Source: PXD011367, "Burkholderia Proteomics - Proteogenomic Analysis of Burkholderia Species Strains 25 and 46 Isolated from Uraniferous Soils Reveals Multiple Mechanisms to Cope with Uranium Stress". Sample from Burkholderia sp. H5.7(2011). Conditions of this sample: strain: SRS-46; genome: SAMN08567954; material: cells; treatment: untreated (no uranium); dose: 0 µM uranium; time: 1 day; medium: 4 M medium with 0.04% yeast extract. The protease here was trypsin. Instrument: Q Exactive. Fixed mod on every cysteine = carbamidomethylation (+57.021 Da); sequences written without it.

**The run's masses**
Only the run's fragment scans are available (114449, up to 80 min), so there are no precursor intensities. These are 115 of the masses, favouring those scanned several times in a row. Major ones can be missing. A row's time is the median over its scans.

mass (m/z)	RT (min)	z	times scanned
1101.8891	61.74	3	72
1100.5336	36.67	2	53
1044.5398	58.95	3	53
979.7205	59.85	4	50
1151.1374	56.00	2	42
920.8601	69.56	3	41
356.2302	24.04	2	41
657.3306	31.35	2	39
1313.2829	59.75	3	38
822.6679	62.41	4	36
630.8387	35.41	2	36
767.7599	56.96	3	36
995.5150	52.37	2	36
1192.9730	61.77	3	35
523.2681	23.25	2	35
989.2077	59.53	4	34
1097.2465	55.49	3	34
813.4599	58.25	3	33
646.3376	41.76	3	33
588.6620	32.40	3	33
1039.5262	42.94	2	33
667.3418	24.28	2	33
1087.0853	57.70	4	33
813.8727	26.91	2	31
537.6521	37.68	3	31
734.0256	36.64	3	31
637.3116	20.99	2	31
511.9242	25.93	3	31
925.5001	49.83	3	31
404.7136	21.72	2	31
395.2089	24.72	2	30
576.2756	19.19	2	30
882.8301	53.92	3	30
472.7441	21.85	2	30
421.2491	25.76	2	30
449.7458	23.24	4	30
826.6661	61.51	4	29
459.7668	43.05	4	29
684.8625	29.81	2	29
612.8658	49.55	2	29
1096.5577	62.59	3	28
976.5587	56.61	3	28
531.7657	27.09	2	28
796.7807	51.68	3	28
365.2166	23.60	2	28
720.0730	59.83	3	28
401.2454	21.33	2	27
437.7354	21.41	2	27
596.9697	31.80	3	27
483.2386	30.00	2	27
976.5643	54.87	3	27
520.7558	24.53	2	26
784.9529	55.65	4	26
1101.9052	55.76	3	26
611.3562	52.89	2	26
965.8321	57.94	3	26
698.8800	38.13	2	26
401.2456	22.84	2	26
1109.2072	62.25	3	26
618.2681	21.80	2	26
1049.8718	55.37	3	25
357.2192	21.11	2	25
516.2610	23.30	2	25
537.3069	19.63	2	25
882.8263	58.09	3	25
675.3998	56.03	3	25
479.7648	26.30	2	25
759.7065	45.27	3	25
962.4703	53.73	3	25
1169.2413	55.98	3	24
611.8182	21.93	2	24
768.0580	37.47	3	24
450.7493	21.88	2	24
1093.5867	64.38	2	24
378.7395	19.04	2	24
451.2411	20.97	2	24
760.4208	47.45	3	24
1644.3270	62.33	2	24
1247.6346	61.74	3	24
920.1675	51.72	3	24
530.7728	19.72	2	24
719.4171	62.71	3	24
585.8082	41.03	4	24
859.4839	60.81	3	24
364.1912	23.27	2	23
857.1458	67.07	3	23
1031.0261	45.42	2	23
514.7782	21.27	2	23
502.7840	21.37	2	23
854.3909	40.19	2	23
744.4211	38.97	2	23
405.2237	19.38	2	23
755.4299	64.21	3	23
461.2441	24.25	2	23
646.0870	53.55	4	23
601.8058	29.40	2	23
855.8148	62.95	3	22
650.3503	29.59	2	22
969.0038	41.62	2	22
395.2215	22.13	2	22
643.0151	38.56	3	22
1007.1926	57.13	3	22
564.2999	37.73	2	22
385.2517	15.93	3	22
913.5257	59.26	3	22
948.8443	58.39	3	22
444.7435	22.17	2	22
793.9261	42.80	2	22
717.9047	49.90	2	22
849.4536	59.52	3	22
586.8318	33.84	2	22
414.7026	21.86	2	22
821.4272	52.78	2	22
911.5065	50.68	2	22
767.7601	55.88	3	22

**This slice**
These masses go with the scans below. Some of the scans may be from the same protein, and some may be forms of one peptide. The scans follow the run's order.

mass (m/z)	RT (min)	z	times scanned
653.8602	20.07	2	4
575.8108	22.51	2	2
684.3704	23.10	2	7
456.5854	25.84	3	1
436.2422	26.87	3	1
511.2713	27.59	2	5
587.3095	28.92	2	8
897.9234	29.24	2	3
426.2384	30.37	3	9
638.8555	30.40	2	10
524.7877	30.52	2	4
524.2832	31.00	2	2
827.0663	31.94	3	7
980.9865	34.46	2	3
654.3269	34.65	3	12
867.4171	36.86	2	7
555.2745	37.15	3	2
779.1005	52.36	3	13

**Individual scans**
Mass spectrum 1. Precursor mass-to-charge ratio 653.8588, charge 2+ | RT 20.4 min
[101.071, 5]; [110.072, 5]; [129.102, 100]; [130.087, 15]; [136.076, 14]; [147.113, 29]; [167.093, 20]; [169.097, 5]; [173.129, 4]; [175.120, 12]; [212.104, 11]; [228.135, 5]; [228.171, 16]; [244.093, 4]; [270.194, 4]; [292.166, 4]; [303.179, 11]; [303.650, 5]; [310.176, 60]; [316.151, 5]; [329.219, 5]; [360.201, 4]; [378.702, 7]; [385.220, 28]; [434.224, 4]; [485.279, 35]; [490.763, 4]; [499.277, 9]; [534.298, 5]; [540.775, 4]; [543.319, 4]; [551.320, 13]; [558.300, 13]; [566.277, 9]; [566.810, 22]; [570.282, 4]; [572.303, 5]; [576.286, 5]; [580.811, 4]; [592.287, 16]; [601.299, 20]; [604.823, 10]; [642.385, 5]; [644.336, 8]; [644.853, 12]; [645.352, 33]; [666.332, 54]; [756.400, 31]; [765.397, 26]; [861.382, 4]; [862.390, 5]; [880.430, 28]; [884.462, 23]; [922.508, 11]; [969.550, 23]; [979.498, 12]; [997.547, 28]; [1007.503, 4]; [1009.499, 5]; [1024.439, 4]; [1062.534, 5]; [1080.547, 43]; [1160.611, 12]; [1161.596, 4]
Annotated peaks: y1 +K = 147.113, y2 +Y = 310.176, y4 +QI = 551.320, y7 +KQD = 922.508, b2 +RI = 270.194, b3 +D = 385.220, b6 +KQD = 756.400, b6(2+) = 378.702, b7 +Q = 884.462, b8 +I = 997.547, b8(2+) = 499.277, b9 +Y = 1160.611, b9(2+) = 580.811, y1-H2O = 129.102, y1-NH3 = 130.087, y2-H2O = 292.166, y4-NH3 = 534.298, y9-H2O(2+) = 566.810, b7-NH3(2+) = 434.224, b8-NH3(2+) = 490.763, b9-NH3(2+) = 572.303, a8 = 969.550, parent-H2O(2+) = 644.853, parent-NH3(2+) = 645.352, immonium Q = 101.071, immonium Y = 136.076
Best match: RIDKQDQIYK
Probability: 99%
Not ruled out: -

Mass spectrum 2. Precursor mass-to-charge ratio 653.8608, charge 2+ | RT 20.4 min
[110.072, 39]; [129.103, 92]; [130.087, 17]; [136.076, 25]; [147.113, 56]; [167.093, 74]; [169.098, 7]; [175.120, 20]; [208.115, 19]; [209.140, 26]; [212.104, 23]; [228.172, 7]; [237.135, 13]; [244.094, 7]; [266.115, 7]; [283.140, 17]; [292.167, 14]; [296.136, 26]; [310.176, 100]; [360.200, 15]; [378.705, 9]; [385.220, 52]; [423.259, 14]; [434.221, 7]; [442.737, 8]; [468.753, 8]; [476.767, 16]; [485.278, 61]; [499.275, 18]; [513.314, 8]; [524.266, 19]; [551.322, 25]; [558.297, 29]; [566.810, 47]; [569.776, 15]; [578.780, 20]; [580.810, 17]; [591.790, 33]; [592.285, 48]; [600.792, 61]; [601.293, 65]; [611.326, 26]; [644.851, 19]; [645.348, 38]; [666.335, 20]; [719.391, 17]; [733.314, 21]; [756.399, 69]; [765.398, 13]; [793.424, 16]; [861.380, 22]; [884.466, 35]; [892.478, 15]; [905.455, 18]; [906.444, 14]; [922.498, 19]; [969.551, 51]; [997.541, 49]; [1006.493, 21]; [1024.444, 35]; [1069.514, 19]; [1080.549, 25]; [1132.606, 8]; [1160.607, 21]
The same precursor as scan 1 and at about the same time. Recurring here: scan 1's b8, b8(2+), b9, b9(2+), y1, y2, y4 and y7.
Annotated peaks: y1 +K = 147.113, y2 +Y = 310.176, y3 +I = 423.259, y4 +Q = 551.322, y7 +KQD = 922.498, b3 +RID = 385.220, b4 +K = 513.314, b6 +QD = 756.399, b6(2+) = 378.705, b7 +Q = 884.466, b7(2+) = 442.737, b8 +I = 997.541, b8(2+) = 499.275, b9 +Y = 1160.607, b9(2+) = 580.810, y1-H2O = 129.103, y1-NH3 = 130.087, y2-H2O = 292.167, y9-H2O = 1132.606, y9-H2O(2+) = 566.810, b7-NH3(2+) = 434.221, a8 = 969.551, parent-H2O(2+) = 644.851, parent-NH3(2+) = 645.348, immonium Y = 136.076
Best match: RIDKQDQIYK
Probability: 99%
Not ruled out: -

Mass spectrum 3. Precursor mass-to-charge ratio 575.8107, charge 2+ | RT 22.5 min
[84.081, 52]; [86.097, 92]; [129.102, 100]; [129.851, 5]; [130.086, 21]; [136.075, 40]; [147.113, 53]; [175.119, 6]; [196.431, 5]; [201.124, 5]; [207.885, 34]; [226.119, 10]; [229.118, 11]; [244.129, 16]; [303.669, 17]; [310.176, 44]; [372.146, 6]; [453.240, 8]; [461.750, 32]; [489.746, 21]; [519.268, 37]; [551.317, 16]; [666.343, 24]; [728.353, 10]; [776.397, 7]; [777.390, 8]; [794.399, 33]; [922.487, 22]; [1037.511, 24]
Compared with scan 1, the neutral mass is about 156.10 Da lighter. The peaks in common include scan 1's y1, y2, y4 and y7. Shifted by that mass: that scan's b3 to 229.118 (b2 here), b7 to 728.353 (b6 here).
Annotated peaks: y1 +K = 147.113, y2 +Y = 310.176, y4 +QI = 551.317, y5 +D = 666.343, y6 +Q = 794.399, y7 +K = 922.487, y7(2+) = 461.750, y8 +D = 1037.511, y8(2+) = 519.268, b2 +ID = 229.118, b6 = 728.353, y1-H2O = 129.102, y1-NH3 = 130.086, y6-H2O = 776.397, y6-NH3 = 777.390, y7-NH3(2+) = 453.240, a2 = 201.124, int. DK = 244.129, immonium K-NH3 = 84.081, immonium L/I = 86.097, immonium Y = 136.075
Best match: IDKQDQIYK
Probability: 99%
Not ruled out: -

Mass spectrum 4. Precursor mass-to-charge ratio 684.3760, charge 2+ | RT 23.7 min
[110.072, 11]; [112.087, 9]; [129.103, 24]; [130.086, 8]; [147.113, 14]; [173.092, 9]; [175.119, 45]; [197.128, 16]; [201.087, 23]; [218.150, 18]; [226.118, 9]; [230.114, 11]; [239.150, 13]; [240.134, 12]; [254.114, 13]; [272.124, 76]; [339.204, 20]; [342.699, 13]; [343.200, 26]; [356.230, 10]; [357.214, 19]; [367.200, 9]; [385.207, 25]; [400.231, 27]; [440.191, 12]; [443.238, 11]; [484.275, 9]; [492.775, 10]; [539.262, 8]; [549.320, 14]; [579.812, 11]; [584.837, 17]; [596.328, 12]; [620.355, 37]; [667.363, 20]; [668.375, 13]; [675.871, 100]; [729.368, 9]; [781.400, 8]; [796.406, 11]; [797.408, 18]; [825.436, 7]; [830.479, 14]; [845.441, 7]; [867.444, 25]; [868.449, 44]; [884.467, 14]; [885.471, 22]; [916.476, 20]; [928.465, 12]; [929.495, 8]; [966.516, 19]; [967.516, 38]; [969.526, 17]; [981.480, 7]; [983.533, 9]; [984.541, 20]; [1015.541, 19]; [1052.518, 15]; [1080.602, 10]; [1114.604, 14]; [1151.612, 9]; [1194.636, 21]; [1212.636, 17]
Annotated peaks: y1 +R = 175.119, y3 +PQ = 400.231, y6(2+) +AGR = 342.699, y8 +AE = 884.467, y9 +V = 983.533, b2 +EA = 201.087, b3 +A = 272.124, b4 +I = 385.207, b5 +V = 484.275, y5-NH3 = 596.328, y6-NH3 = 667.363, y7-NH3 = 796.406, y8-NH3 = 867.444, y9-NH3 = 966.516, b3-H2O = 254.114, b4-H2O = 367.200, a2 = 173.092, a4 = 357.214, immonium R-NH3 = 112.087
Best match: EAAIVAEAGRPQR
Probability: 99%
Not ruled out: -

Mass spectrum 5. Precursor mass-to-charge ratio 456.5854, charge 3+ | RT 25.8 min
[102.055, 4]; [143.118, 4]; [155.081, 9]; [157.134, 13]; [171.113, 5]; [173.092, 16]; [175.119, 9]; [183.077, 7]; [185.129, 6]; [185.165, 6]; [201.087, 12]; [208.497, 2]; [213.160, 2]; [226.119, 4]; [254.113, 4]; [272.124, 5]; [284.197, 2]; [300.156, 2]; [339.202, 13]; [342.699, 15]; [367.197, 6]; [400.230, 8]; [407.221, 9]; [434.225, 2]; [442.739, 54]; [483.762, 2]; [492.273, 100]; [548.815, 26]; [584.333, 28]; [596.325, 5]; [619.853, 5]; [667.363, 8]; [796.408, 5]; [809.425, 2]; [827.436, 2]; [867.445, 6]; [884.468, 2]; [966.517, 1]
The same neutral mass as scan 4, at another charge, but 2 min later. The peaks in common include scan 4's b2, b3, y1, y3, y6(2+) and y8.
Annotated peaks: y1 +R = 175.119, y3 +PQ = 400.230, y6(2+) +AGR = 342.699, y7(2+) +E = 407.221, y8 +A = 884.468, y8(2+) = 442.739, y9(2+) +V = 492.273, y10(2+) +I = 548.815, y11(2+) +A = 584.333, y12(2+) +A = 619.853, b2 +EA = 201.087, b3 +A = 272.124, y5-NH3 = 596.325, y6-NH3 = 667.363, y7-NH3 = 796.408, y8-NH3 = 867.445, y8-NH3(2+) = 434.225, y9-NH3 = 966.517, y9-NH3(2+) = 483.762, b2-H2O = 183.077, b3-H2O = 254.113, b4-H2O = 367.197, a1 = 102.055, a2 = 173.092, int. VA-CO = 143.118, int. AI-CO = 157.134, int. VA = 171.113, int. AI = 185.129, int. IV-CO = 185.165, int. IV = 213.160, int. PQ = 226.119, int. AIV = 284.197, int. VAE = 300.156
Best match: EAAIVAEAGRPQR
Probability: 99%
Not ruled out: -

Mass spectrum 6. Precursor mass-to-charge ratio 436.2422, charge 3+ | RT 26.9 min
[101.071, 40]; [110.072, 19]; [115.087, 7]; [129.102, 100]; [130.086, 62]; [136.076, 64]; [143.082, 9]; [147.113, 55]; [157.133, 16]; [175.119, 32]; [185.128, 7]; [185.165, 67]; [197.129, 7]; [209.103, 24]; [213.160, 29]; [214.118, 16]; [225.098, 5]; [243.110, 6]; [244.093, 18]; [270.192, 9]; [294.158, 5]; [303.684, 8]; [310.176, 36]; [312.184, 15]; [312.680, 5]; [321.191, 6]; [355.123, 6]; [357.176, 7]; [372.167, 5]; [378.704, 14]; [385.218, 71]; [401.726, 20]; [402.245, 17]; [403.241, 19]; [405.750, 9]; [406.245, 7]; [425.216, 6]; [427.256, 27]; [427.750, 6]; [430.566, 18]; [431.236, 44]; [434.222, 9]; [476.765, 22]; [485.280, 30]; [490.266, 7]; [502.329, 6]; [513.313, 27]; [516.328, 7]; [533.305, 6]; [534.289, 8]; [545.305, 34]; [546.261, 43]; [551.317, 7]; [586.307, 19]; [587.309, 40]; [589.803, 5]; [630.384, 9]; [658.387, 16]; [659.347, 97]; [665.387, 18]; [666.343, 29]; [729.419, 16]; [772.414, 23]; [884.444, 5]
The same neutral mass as scan 1, in a different charge state, but 6 min later. Shared peaks include that scan's b2, b3, b6(2+), b7, y1, y2 and y4.
Annotated peaks: y1 +K = 147.113, y2 +Y = 310.176, y4 +QI = 551.317, y5 +D = 666.343, b2 +RI = 270.192, b3 +D = 385.218, b4 +K = 513.313, b5(2+) +Q = 321.191, b6(2+) +D = 378.704, b7 +Q = 884.444, y1-H2O = 129.102, y1-NH3 = 130.086, y4-H2O = 533.305, y4-NH3 = 534.289, b5-H2O(2+) = 312.184, b5-NH3(2+) = 312.680, b7-NH3(2+) = 434.222, b8-H2O(2+) = 490.266, parent-NH3(3+) = 430.566, int. DQI = 357.176, immonium Q = 101.071, immonium Y = 136.076
Best match: RIDKQDQIYK
Probability: 99%
Not ruled out: -

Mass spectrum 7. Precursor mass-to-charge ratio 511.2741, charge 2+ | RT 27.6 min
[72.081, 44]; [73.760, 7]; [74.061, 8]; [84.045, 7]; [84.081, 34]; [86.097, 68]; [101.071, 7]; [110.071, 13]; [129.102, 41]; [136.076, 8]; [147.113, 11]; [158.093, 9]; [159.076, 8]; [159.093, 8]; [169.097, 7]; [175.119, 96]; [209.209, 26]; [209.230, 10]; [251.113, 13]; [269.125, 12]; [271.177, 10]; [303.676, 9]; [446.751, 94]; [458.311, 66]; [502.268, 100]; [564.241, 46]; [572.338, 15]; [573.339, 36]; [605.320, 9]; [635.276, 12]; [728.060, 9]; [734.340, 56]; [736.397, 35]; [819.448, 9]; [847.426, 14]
Annotated peaks: y1 +R = 175.119, y4 +AVI = 458.311, y5 +D = 573.339, y6 +Y = 736.397, y7(2+) +R = 446.751, b4 = 564.241, b5 +A = 635.276, b6 +V = 734.340, b7 +I = 847.426, y1-NH3 = 158.093, y2-NH3 = 271.177, b2-NH3 = 269.125, parent-H2O(2+) = 502.268, immonium V = 72.081, immonium E-H2O = 84.045, immonium L/I = 86.097, immonium Y = 136.076
Best match: ERYDAVIR
Probability: 98%
Not ruled out: -

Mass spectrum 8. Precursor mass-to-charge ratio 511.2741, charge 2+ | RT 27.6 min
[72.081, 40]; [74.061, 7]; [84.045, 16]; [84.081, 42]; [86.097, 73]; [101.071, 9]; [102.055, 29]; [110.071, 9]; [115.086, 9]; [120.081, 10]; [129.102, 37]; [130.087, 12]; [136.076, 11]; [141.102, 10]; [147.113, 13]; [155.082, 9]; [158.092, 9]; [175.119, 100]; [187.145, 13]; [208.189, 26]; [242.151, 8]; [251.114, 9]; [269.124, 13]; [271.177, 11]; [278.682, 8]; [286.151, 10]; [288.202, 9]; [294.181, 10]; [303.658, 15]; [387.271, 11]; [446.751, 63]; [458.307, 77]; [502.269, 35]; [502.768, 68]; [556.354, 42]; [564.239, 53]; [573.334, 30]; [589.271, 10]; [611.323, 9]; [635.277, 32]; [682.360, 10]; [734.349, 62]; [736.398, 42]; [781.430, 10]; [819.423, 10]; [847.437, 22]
The same precursor as scan 7 and at about the same time. Shared peaks include that scan's b5, b6, b7, y1, y4, y5, y6 and y7(2+).
Annotated peaks: y1 +R = 175.119, y2 +I = 288.202, y3 +V = 387.271, y4 +A = 458.307, y5 +D = 573.334, y6 +Y = 736.398, y7(2+) +R = 446.751, b2 +ER = 286.151, b4 +YD = 564.239, b5 +A = 635.277, b6 +V = 734.349, b7 +I = 847.437, y1-NH3 = 158.092, y2-NH3 = 271.177, b2-NH3 = 269.124, a1 = 102.055, parent-H2O(2+) = 502.269, immonium V = 72.081, immonium E-H2O = 84.045, immonium L/I = 86.097, immonium Y = 136.076
Best match: ERYDAVIR
Probability: 98%
Not ruled out: -

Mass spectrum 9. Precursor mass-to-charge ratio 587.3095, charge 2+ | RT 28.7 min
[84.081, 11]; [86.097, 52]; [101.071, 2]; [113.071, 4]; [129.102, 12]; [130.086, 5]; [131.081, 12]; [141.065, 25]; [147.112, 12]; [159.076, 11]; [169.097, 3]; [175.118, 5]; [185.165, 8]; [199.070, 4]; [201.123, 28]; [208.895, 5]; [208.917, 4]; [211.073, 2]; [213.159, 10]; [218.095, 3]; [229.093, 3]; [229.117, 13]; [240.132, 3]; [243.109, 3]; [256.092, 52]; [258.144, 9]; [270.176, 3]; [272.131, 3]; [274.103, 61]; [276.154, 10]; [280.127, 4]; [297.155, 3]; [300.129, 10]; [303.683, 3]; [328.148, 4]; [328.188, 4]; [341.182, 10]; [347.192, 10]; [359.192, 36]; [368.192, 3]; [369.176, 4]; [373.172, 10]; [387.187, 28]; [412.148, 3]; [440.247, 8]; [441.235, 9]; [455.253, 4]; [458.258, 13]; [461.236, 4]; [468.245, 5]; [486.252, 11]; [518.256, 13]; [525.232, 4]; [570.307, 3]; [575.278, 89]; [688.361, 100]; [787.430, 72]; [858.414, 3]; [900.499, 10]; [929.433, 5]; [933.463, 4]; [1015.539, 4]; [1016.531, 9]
Annotated peaks: y1 +K = 147.112, y2 +E = 276.154, y3 +A = 347.192, y4 +N = 461.236, y5 +G = 518.256, y6 +G = 575.278, y7 +L = 688.361, y8 +V = 787.430, y10 +DI = 1015.539, b2 +GT = 159.076, b3 +D = 274.103, b4 +I = 387.187, b5 +V = 486.252, y1-H2O = 129.102, y1-NH3 = 130.086, y2-H2O = 258.144, b2-H2O = 141.065, b3-H2O = 256.092, b4-H2O = 369.176, b5-H2O = 468.245, a2 = 131.081, a4 = 359.192, a5 = 458.258, int. IV-CO = 185.165, int. DI-CO = 201.123, int. IV = 213.159, int. GGN = 229.093, int. DI = 229.117, int. GNA = 243.109, int. GGNA = 300.129, int. DIV = 328.188, immonium K-NH3 = 84.081, immonium L/I = 86.097
Best match: GTDIVLGGNAEK
Probability: 99%
Not ruled out: -

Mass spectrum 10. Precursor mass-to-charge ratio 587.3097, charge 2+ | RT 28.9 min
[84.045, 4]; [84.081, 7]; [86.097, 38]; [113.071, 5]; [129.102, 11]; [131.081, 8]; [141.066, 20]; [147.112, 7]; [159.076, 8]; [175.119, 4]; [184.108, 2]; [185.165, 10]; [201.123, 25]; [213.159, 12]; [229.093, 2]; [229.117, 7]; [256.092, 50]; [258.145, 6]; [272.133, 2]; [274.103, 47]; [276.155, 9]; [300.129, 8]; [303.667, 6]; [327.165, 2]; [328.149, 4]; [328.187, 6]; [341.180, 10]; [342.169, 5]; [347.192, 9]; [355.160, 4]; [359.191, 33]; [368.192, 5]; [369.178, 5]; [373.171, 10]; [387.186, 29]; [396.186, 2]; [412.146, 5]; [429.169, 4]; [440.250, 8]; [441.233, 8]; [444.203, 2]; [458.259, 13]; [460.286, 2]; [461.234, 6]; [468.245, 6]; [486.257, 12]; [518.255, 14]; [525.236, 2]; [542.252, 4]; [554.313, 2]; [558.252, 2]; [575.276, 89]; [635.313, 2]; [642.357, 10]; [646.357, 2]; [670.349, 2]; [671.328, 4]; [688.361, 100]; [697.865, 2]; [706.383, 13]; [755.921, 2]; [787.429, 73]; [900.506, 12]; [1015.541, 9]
Same precursor as scan 9 and at about the same time. The peaks in common include that scan's y2, y3, y4, y5, y6, y7, y8 and y10.
Annotated peaks: y1 +K = 147.112, y2 +E = 276.155, y3 +A = 347.192, y4 +N = 461.234, y5 +G = 518.255, y6 +G = 575.276, y7 +L = 688.361, y8 +V = 787.429, y9 +I = 900.506, y10 +D = 1015.541, b2 +GT = 159.076, b3 +D = 274.103, b4 +I = 387.186, b5 +V = 486.257, y1-H2O = 129.102, y2-H2O = 258.145, y4-NH3 = 444.203, y6-NH3 = 558.252, y7-H2O = 670.349, y7-NH3 = 671.328, b2-H2O = 141.066, b3-H2O = 256.092, b4-H2O = 369.178, b5-H2O = 468.245, a2 = 131.081, a4 = 359.191, a5 = 458.259, int. IV-CO = 185.165, int. DI-CO = 201.123, int. IV = 213.159, int. GGN = 229.093, int. DI = 229.117, int. GGNA = 300.129, int. DIV = 328.187, immonium E-H2O = 84.045, immonium K-NH3 = 84.081, immonium L/I = 86.097
Best match: GTDIVLGGNAEK
Probability: 99%
Not ruled out: -

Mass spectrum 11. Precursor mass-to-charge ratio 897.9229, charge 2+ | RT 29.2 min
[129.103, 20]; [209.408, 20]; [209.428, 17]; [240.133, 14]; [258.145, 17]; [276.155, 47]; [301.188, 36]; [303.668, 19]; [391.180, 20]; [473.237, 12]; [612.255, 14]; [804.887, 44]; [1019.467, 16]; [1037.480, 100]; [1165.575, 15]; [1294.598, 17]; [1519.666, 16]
Annotated peaks: y2 +EK = 276.155, y3 +D = 391.180, y9 = 1037.480, y10 +K = 1165.575, y11 +E = 1294.598, y15(2+) = 804.887, b15 = 1519.666, y1-H2O = 129.103, y2-H2O = 258.145, y9-H2O = 1019.467, b7-H2O = 612.255
Best match: ADGTGVEKPGDYTLDEK
Probability: 90%
Not ruled out: -

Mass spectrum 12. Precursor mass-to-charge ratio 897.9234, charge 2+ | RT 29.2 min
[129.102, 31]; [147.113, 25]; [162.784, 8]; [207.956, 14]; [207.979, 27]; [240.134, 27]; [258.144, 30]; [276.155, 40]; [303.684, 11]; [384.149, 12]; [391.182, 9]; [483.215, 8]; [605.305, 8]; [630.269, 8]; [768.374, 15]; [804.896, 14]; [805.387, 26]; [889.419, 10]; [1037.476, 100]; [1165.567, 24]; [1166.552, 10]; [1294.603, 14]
The same precursor as scan 11 and at about the same time. Shared peaks include scan 11's y2, y3, y9, y10, y11 and y15(2+).
Annotated peaks: y1 +K = 147.113, y2 +E = 276.155, y3 +D = 391.182, y5 +TL = 605.305, y6 +Y = 768.374, y9 +PGD = 1037.476, y10 +K = 1165.567, y11 +E = 1294.603, y15(2+) = 804.896, b7 = 630.269, y1-H2O = 129.102, y2-H2O = 258.144, b5-H2O = 384.149, b6-H2O = 483.215
Best match: ADGTGVEKPGDYTLDEK
Probability: 99%
Not ruled out: -

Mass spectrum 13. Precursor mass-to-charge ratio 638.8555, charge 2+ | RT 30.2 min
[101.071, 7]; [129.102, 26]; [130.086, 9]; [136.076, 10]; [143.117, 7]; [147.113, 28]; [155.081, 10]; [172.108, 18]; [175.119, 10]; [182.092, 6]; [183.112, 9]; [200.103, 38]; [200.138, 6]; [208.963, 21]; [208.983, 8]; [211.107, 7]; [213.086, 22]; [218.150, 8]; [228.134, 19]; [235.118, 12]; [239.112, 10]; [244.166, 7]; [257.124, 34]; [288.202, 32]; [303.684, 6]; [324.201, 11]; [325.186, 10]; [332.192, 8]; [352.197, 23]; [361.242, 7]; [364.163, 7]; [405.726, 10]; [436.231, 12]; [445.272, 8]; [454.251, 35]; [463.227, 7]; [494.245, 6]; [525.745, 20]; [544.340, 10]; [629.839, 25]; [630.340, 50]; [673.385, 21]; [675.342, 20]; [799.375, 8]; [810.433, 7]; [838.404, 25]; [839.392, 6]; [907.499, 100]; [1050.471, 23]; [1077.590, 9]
Annotated peaks: y1 +K = 147.113, y2 +A = 218.150, y3 +N = 332.192, y4 +L = 445.272, y5 +V = 544.340, y6 +E = 673.385, y7 +H = 810.433, y7(2+) = 405.726, y8 +P = 907.499, y8(2+) = 454.251, y10 +GL = 1077.590, b2 +QA = 200.103, b3 +G = 257.124, y1-H2O = 129.102, y1-NH3 = 130.086, y2-H2O = 200.138, b2-H2O = 182.092, b3-H2O = 239.112, b4-H2O = 352.197, a1 = 101.071, a2 = 172.108, parent-H2O(2+) = 629.839, parent-NH3(2+) = 630.340, int. LN = 228.134, int. PH = 235.118, int. PHE = 364.163, int. PHEV = 463.227
Best match: QAGLPHEVLNAK
Probability: 99%
Not ruled out: -

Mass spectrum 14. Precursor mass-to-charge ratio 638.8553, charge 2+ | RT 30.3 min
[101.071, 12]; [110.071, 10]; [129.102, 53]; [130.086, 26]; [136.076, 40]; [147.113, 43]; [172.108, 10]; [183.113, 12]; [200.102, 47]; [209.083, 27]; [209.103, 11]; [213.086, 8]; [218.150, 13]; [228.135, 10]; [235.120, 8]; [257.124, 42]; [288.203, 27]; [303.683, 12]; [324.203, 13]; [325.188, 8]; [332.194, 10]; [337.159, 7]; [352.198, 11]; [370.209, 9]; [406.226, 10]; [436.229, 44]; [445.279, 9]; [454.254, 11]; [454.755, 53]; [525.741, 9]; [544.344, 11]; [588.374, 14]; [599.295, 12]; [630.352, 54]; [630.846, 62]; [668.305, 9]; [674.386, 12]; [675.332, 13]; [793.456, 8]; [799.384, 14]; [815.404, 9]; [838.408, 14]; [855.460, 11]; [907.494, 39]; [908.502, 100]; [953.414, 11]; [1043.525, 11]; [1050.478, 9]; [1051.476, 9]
The same precursor as scan 13 and at about the same time. Shared peaks include that scan's b3, y1, y2, y3, y4, y5, y8 and y8(2+).
Annotated peaks: y1 +K = 147.113, y2 +A = 218.150, y3 +N = 332.194, y4 +L = 445.279, y5 +V = 544.344, y8 +PHE = 907.494, y8(2+) = 454.254, b2 +QA = 200.102, b3 +G = 257.124, b4 +L = 370.209, y1-H2O = 129.102, y1-NH3 = 130.086, b4-H2O = 352.198, b8-NH3 = 815.404, a1 = 101.071, a2 = 172.108, immonium H = 110.071
Best match: QAGLPHEVLNAK
Probability: 99%
Not ruled out: -

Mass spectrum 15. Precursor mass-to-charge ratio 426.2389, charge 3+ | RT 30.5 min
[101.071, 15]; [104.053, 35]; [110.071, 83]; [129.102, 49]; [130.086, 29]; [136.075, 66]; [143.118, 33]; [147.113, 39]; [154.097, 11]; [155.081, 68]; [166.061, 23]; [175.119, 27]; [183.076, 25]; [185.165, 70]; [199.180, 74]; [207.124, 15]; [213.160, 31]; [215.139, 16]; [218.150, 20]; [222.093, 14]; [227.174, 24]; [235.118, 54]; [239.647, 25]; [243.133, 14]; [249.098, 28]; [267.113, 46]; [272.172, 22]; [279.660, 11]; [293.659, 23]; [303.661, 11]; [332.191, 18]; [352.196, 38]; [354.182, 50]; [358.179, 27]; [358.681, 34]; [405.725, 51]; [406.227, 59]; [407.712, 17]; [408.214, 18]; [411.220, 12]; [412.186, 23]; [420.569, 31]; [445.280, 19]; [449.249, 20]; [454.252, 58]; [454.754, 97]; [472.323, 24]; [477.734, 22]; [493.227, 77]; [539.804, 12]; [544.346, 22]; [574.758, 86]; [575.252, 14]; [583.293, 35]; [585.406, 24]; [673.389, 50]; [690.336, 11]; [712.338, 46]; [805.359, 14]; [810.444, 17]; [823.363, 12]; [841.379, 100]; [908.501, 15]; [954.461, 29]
Same neutral mass as scan 14, at another charge and at about the same time. The peaks in common include scan 14's y1, y2, y3, y4, y5 and y8(2+).
Annotated peaks: y1 +K = 147.113, y2 +A = 218.150, y3 +N = 332.191, y4 +L = 445.280, y5 +V = 544.346, y6 +E = 673.389, y7 +H = 810.444, y7(2+) = 405.725, y8(2+) +P = 454.252, y1-H2O = 129.102, y1-NH3 = 130.086, b2-NH3 = 183.076, b4-H2O = 352.196, b5-H2O = 449.249, b6-H2O(2+) = 293.659, b7-H2O(2+) = 358.179, b8-H2O(2+) = 407.712, a1 = 101.071, immonium H = 110.071
Best match: QAGLPHEVLNAK
Probability: 99%
Not ruled out: -

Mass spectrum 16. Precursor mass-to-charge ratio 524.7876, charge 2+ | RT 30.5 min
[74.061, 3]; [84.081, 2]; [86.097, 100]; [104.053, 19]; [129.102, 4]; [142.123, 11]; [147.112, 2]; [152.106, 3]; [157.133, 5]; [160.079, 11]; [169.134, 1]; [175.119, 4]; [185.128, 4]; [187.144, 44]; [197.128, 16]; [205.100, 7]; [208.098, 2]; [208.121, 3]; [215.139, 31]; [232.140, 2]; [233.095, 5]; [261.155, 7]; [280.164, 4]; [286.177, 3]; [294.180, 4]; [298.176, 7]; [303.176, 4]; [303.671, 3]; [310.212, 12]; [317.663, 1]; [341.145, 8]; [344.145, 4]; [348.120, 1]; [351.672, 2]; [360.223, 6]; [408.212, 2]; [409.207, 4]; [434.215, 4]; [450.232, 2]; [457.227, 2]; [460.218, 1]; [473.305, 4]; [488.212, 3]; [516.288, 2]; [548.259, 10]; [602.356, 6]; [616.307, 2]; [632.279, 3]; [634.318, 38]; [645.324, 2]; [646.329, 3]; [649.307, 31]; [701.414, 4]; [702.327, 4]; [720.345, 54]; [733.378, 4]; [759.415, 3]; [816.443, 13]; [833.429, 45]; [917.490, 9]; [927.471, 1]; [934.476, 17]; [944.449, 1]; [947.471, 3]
Annotated peaks: y1 +R = 175.119, y2 +G = 232.140, y3 +A = 303.176, y4 +M = 434.215, y5 +N = 548.259, y6 +T = 649.307, y7 +A = 720.345, y8 +I = 833.429, y9 +T = 934.476, b2 +IT = 215.139, y6-NH3 = 632.279, y7-H2O(2+) = 351.672, y8-H2O(2+) = 408.212, b2-H2O = 197.128, b3-H2O = 310.212, a2 = 187.144, int. IA-CO = 157.133, int. IA = 185.128, int. TIA = 286.177, immonium T = 74.061, immonium L/I = 86.097, immonium M = 104.053
Best match: ITIATNMAGR at M+1
Probability: 99%
Not ruled out: -

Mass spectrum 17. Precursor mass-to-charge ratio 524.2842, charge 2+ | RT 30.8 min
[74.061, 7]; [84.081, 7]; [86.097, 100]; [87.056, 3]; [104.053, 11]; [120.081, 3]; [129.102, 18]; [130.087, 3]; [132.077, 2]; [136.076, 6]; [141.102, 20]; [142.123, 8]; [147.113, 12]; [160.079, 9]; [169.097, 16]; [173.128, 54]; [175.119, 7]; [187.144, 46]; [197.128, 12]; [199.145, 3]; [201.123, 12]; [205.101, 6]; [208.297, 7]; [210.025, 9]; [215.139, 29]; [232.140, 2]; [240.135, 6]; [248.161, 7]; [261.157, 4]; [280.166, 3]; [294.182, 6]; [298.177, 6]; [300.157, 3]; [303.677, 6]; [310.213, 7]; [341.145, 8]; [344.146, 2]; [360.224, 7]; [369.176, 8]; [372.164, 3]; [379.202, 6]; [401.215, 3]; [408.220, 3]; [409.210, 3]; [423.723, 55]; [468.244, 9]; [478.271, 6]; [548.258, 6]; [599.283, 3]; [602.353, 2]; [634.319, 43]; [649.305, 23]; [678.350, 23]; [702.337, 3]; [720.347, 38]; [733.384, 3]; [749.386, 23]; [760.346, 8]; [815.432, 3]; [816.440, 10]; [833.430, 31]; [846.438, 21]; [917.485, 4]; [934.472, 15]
Annotated peaks: y1 +R = 175.119, y2 +G = 232.140, y5 +NMA = 548.258, y6 +T = 649.305, y7 +A = 720.347, y8 +I = 833.430, y9 +T = 934.472, b2 +IT = 215.139, y7-H2O = 702.337, b2-H2O = 197.128, b3-H2O = 310.213, a2 = 187.144, immonium T = 74.061, immonium L/I = 86.097, immonium N = 87.056, immonium M = 104.053
Best match: ITIATNMAGR
Probability: 99%
Not ruled out: -

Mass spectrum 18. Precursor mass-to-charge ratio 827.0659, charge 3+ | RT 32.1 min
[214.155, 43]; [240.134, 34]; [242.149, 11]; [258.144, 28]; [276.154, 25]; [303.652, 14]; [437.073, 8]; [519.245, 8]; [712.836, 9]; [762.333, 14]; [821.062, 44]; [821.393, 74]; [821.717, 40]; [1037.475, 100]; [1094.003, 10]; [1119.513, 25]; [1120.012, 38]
Annotated peaks: y2 +EK = 276.154, y9 = 1037.475, y9(2+) = 519.245, y21(2+) = 1119.513, b2 +QI = 242.149, y2-H2O = 258.144, b21-NH3(2+) = 1094.003, a2 = 214.155, parent-H2O(3+) = 821.062, parent-NH3(3+) = 821.393, y21(2+) M+1 = 1120.012
Best match: QIGEEKADGTGVEKPGDYTLDEK
Probability: 60%
Not ruled out: -

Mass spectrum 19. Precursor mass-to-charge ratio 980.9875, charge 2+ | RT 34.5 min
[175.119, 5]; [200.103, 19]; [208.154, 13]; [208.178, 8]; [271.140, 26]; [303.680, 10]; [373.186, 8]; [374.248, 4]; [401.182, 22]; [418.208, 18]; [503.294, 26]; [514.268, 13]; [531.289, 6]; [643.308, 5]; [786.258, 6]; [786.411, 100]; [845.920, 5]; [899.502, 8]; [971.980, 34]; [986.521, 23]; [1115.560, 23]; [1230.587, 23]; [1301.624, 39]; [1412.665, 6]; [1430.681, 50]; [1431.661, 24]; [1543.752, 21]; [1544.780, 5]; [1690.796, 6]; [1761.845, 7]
Annotated peaks: y1 +R = 175.119, y3 +KA = 374.248, y4 +E = 503.294, y7 +PAD = 786.411, y8 +I = 899.502, y9 +S = 986.521, y10 +E = 1115.560, y11 +D = 1230.587, y12 +A = 1301.624, y13 +E = 1430.681, y14 +I = 1543.752, y15 +F = 1690.796, y15(2+) = 845.920, y16 +A = 1761.845, b2 +QA = 200.103, b3 +A = 271.140, b4 +F = 418.208, b5 +I = 531.289, y13-H2O = 1412.665, b4-NH3 = 401.182, b5-NH3 = 514.268, b6-NH3 = 643.308, parent-H2O(2+) = 971.980
Best match: QAAFIEADESIPADEKAR
Probability: 98%
Not ruled out: -

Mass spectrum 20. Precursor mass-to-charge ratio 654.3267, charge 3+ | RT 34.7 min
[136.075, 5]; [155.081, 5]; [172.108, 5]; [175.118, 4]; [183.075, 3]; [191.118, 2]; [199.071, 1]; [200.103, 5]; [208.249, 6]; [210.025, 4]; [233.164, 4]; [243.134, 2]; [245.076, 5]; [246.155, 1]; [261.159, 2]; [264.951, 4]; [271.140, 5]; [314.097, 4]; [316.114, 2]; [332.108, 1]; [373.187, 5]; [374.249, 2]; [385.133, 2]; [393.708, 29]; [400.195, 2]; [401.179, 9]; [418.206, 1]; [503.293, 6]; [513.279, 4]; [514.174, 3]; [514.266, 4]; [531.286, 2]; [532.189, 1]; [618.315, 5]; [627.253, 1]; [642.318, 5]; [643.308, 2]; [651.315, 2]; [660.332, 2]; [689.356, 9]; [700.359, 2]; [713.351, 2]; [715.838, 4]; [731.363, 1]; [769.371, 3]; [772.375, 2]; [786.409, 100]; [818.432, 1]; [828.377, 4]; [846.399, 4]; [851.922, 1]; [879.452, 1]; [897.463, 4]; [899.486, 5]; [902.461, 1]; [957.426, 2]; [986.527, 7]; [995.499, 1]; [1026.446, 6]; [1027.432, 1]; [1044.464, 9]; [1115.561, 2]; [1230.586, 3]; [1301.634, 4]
The same neutral mass as scan 19, in a different charge state and at about the same time. The peaks in common include scan 19's y3, y4, y7, y8, y9, y10, y11 and y12.
Annotated peaks: y1 +R = 175.118, y2 +A = 246.155, y3 +K = 374.249, y4 +E = 503.293, y5 +D = 618.315, y6 +A = 689.356, y7 +P = 786.409, y7(2+) = 393.708, y8 +I = 899.486, y9 +S = 986.527, y10 +E = 1115.561, y11 +D = 1230.586, y12 +A = 1301.634, y12(2+) = 651.315, y13(2+) +E = 715.838, y14(2+) +I = 772.375, b2 +QA = 200.103, b3 +A = 271.140, b4 +F = 418.206, b5 +I = 531.286, b6 +E = 660.332, b7 +A = 731.363, b8 +D = 846.399, y7-NH3 = 769.371, b2-NH3 = 183.075, b4-H2O = 400.195, b4-NH3 = 401.179, b5-H2O = 513.279, b5-NH3 = 514.266, b6-H2O = 642.318, b6-NH3 = 643.308, b7-H2O = 713.351, b8-H2O = 828.377, b9-H2O = 957.426, b10-H2O = 1044.464, a2 = 172.108, int. FI-CO = 233.164, int. IE = 243.134, int. DE = 245.076, int. FI = 261.159, int. DES-H2O = 314.097, int. EAD = 316.114, int. DES = 332.108
Best match: QAAFIEADESIPADEKAR
Probability: 98%
Not ruled out: -

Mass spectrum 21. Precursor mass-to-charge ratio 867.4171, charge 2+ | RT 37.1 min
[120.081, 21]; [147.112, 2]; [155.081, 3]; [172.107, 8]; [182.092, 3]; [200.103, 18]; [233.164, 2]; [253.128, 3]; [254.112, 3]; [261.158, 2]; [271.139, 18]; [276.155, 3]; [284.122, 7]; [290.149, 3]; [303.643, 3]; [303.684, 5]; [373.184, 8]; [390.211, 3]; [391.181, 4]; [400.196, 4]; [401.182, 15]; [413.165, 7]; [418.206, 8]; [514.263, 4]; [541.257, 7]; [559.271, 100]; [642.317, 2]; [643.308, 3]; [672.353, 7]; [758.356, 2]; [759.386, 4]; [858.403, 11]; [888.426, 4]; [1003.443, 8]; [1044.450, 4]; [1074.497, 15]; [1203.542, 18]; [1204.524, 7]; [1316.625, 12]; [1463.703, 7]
Relative to scan 20, the neutral mass is about 227.14 Da lighter. Shared peaks include scan 20's b2, b3 and b4. Shifted by that mass: that scan's y3 to 147.112 (y1 here), y4 to 276.155 (y2 here), y5 to 391.181 (y3 here), y7 to 559.271 (y5 here), y8 to 672.353 (y6 here).
Annotated peaks: y1 +K = 147.112, y2 +E = 276.155, y3 +D = 391.181, y5 +PA = 559.271, y6 +I = 672.353, y7 +S = 759.386, y8 +E = 888.426, y9 +D = 1003.443, y10 +A = 1074.497, y11 +E = 1203.542, y12 +I = 1316.625, y13 +F = 1463.703, b2 +QA = 200.103, b3 +A = 271.139, b4 +F = 418.206, y5-H2O = 541.257, b2-H2O = 182.092, b3-H2O = 253.128, b3-NH3 = 254.112, b4-H2O = 400.196, b4-NH3 = 401.182, b5-NH3 = 514.263, b6-H2O = 642.317, b6-NH3 = 643.308, b10-H2O = 1044.450, a2 = 172.107, a4 = 390.211, parent-H2O(2+) = 858.403, int. FI-CO = 233.164, int. FI = 261.158, int. PAD = 284.122, int. AAF = 290.149, int. PADE = 413.165, immonium F = 120.081
Best match: QAAFIEADESIPADEK
Probability: 95%
Not ruled out: QAAFIEADDTIPADEK - 5%

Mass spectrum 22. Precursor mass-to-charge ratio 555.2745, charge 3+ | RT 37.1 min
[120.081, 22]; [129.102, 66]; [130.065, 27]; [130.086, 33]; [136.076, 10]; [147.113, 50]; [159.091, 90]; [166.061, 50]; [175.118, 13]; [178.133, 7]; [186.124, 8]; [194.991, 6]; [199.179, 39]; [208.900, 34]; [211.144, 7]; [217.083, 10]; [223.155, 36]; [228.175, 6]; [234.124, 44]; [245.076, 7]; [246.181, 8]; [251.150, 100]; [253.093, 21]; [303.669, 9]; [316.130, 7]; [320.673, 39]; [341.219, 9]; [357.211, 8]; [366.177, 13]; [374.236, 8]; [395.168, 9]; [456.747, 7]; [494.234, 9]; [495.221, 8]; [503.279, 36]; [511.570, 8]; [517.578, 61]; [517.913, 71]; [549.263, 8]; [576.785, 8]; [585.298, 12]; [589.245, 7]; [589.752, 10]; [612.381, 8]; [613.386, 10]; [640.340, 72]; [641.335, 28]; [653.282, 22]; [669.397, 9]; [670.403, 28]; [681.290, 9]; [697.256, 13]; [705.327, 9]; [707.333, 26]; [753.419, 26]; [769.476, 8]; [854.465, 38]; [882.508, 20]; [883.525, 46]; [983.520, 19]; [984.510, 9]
Annotated peaks: y1 +K = 147.113, y2 +V = 246.181, y3 +Q = 374.236, y4 +E = 503.279, y5 +H = 640.340, y5(2+) = 320.673, y6 +L = 753.419, y7 +T = 854.465, y8 +E = 983.520, y9(2+) +W = 585.298, y11(2+) +DE = 707.333, y12(3+) +H = 517.578, b2 +LH = 251.150, b3 +D = 366.177, b4 +E = 495.221, b5 +W = 681.290, y1-H2O = 129.102, y1-NH3 = 130.086, y3-NH3 = 357.211, y9-NH3(2+) = 576.785, a2 = 223.155, parent-H2O(3+) = 549.263, int. DE-CO = 217.083, int. DE = 245.076, int. HD = 253.093, int. EW = 316.130, int. HEQ = 395.168, int. HEQV = 494.234, immonium W = 159.091, y12(3+) M+1 = 517.913
Best match: LHDEWETLHEQVK
Probability: 99%
Not ruled out: -

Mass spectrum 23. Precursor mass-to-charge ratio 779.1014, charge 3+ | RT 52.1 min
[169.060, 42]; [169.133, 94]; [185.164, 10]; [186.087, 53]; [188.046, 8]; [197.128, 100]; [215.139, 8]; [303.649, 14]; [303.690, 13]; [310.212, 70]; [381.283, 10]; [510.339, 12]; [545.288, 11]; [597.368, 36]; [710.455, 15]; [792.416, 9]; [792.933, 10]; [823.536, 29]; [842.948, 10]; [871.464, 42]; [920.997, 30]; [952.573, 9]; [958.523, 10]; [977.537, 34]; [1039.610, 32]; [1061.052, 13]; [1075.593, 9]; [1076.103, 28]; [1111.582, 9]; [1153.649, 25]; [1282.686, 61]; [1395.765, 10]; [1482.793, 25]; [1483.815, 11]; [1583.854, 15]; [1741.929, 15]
Annotated peaks: y4 = 510.339, y5 +S = 597.368, y6 +L = 710.455, y7 +L = 823.536, y8 +E = 952.573, y9 +S = 1039.610, y10 +N = 1153.649, y11 +E = 1282.686, y12 +I = 1395.765, y13 +S = 1482.793, y14 +T = 1583.854, y14(2+) = 792.416, y15(2+) +T = 842.948, y16 +G = 1741.929, y16(2+) = 871.464, y17(2+) +V = 920.997, y18(2+) +L = 977.537, y20(2+) +PV = 1075.593, b2 +GQ = 186.087, b2-NH3 = 169.060, int. PV-CO = 169.133, int. PV = 197.128, int. PVL = 310.212
Best match: GQPVLVGTTSIENSELLSHLLK
Probability: 99%
Not ruled out: -

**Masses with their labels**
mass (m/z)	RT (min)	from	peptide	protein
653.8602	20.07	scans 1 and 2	RIDKQDQIYK	secA
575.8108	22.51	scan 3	IDKQDQIYK	secA
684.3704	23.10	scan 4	EAAIVAEAGRPQR	secA
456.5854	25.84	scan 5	EAAIVAEAGRPQR	secA
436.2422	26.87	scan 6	RIDKQDQIYK	secA
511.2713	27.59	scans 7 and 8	ERYDAVIR	secA
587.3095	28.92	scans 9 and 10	GTDIVLGGNAEK	secA
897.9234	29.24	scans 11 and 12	ADGTGVEKPGDYTLDEK	secA
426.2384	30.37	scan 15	QAGLPHEVLNAK	secA
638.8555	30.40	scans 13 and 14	QAGLPHEVLNAK	secA
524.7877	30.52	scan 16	ITIATNMAGR at M+1	secA
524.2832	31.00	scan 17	ITIATNMAGR	secA
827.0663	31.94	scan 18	QIGEEKADGTGVEKPGDYTLDEK (uncertain)	secA, if the peptide is right
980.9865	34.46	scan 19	QAAFIEADESIPADEKAR	secA
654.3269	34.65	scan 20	QAAFIEADESIPADEKAR	secA
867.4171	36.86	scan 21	QAAFIEADESIPADEK	secA
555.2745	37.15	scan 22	LHDEWETLHEQVK	secA
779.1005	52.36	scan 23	GQPVLVGTTSIENSELLSHLLK	secA

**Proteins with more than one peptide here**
- Scans 1, 2, 3, 4, 5, 6, 7, 8, 9, 10, 11, 12, 13, 14, 15, 16, 17, 19, 20, 21, 22 and 23: 12 peptides of Protein translocase subunit SecA (secA, A0AB73FRY0, Burkholderia ubonensis). These scans cover residues 255-271, 423-432, 436-443, 452-485, 490-542 and 547-559 of its 932 residues. Scan 18 may belong here too.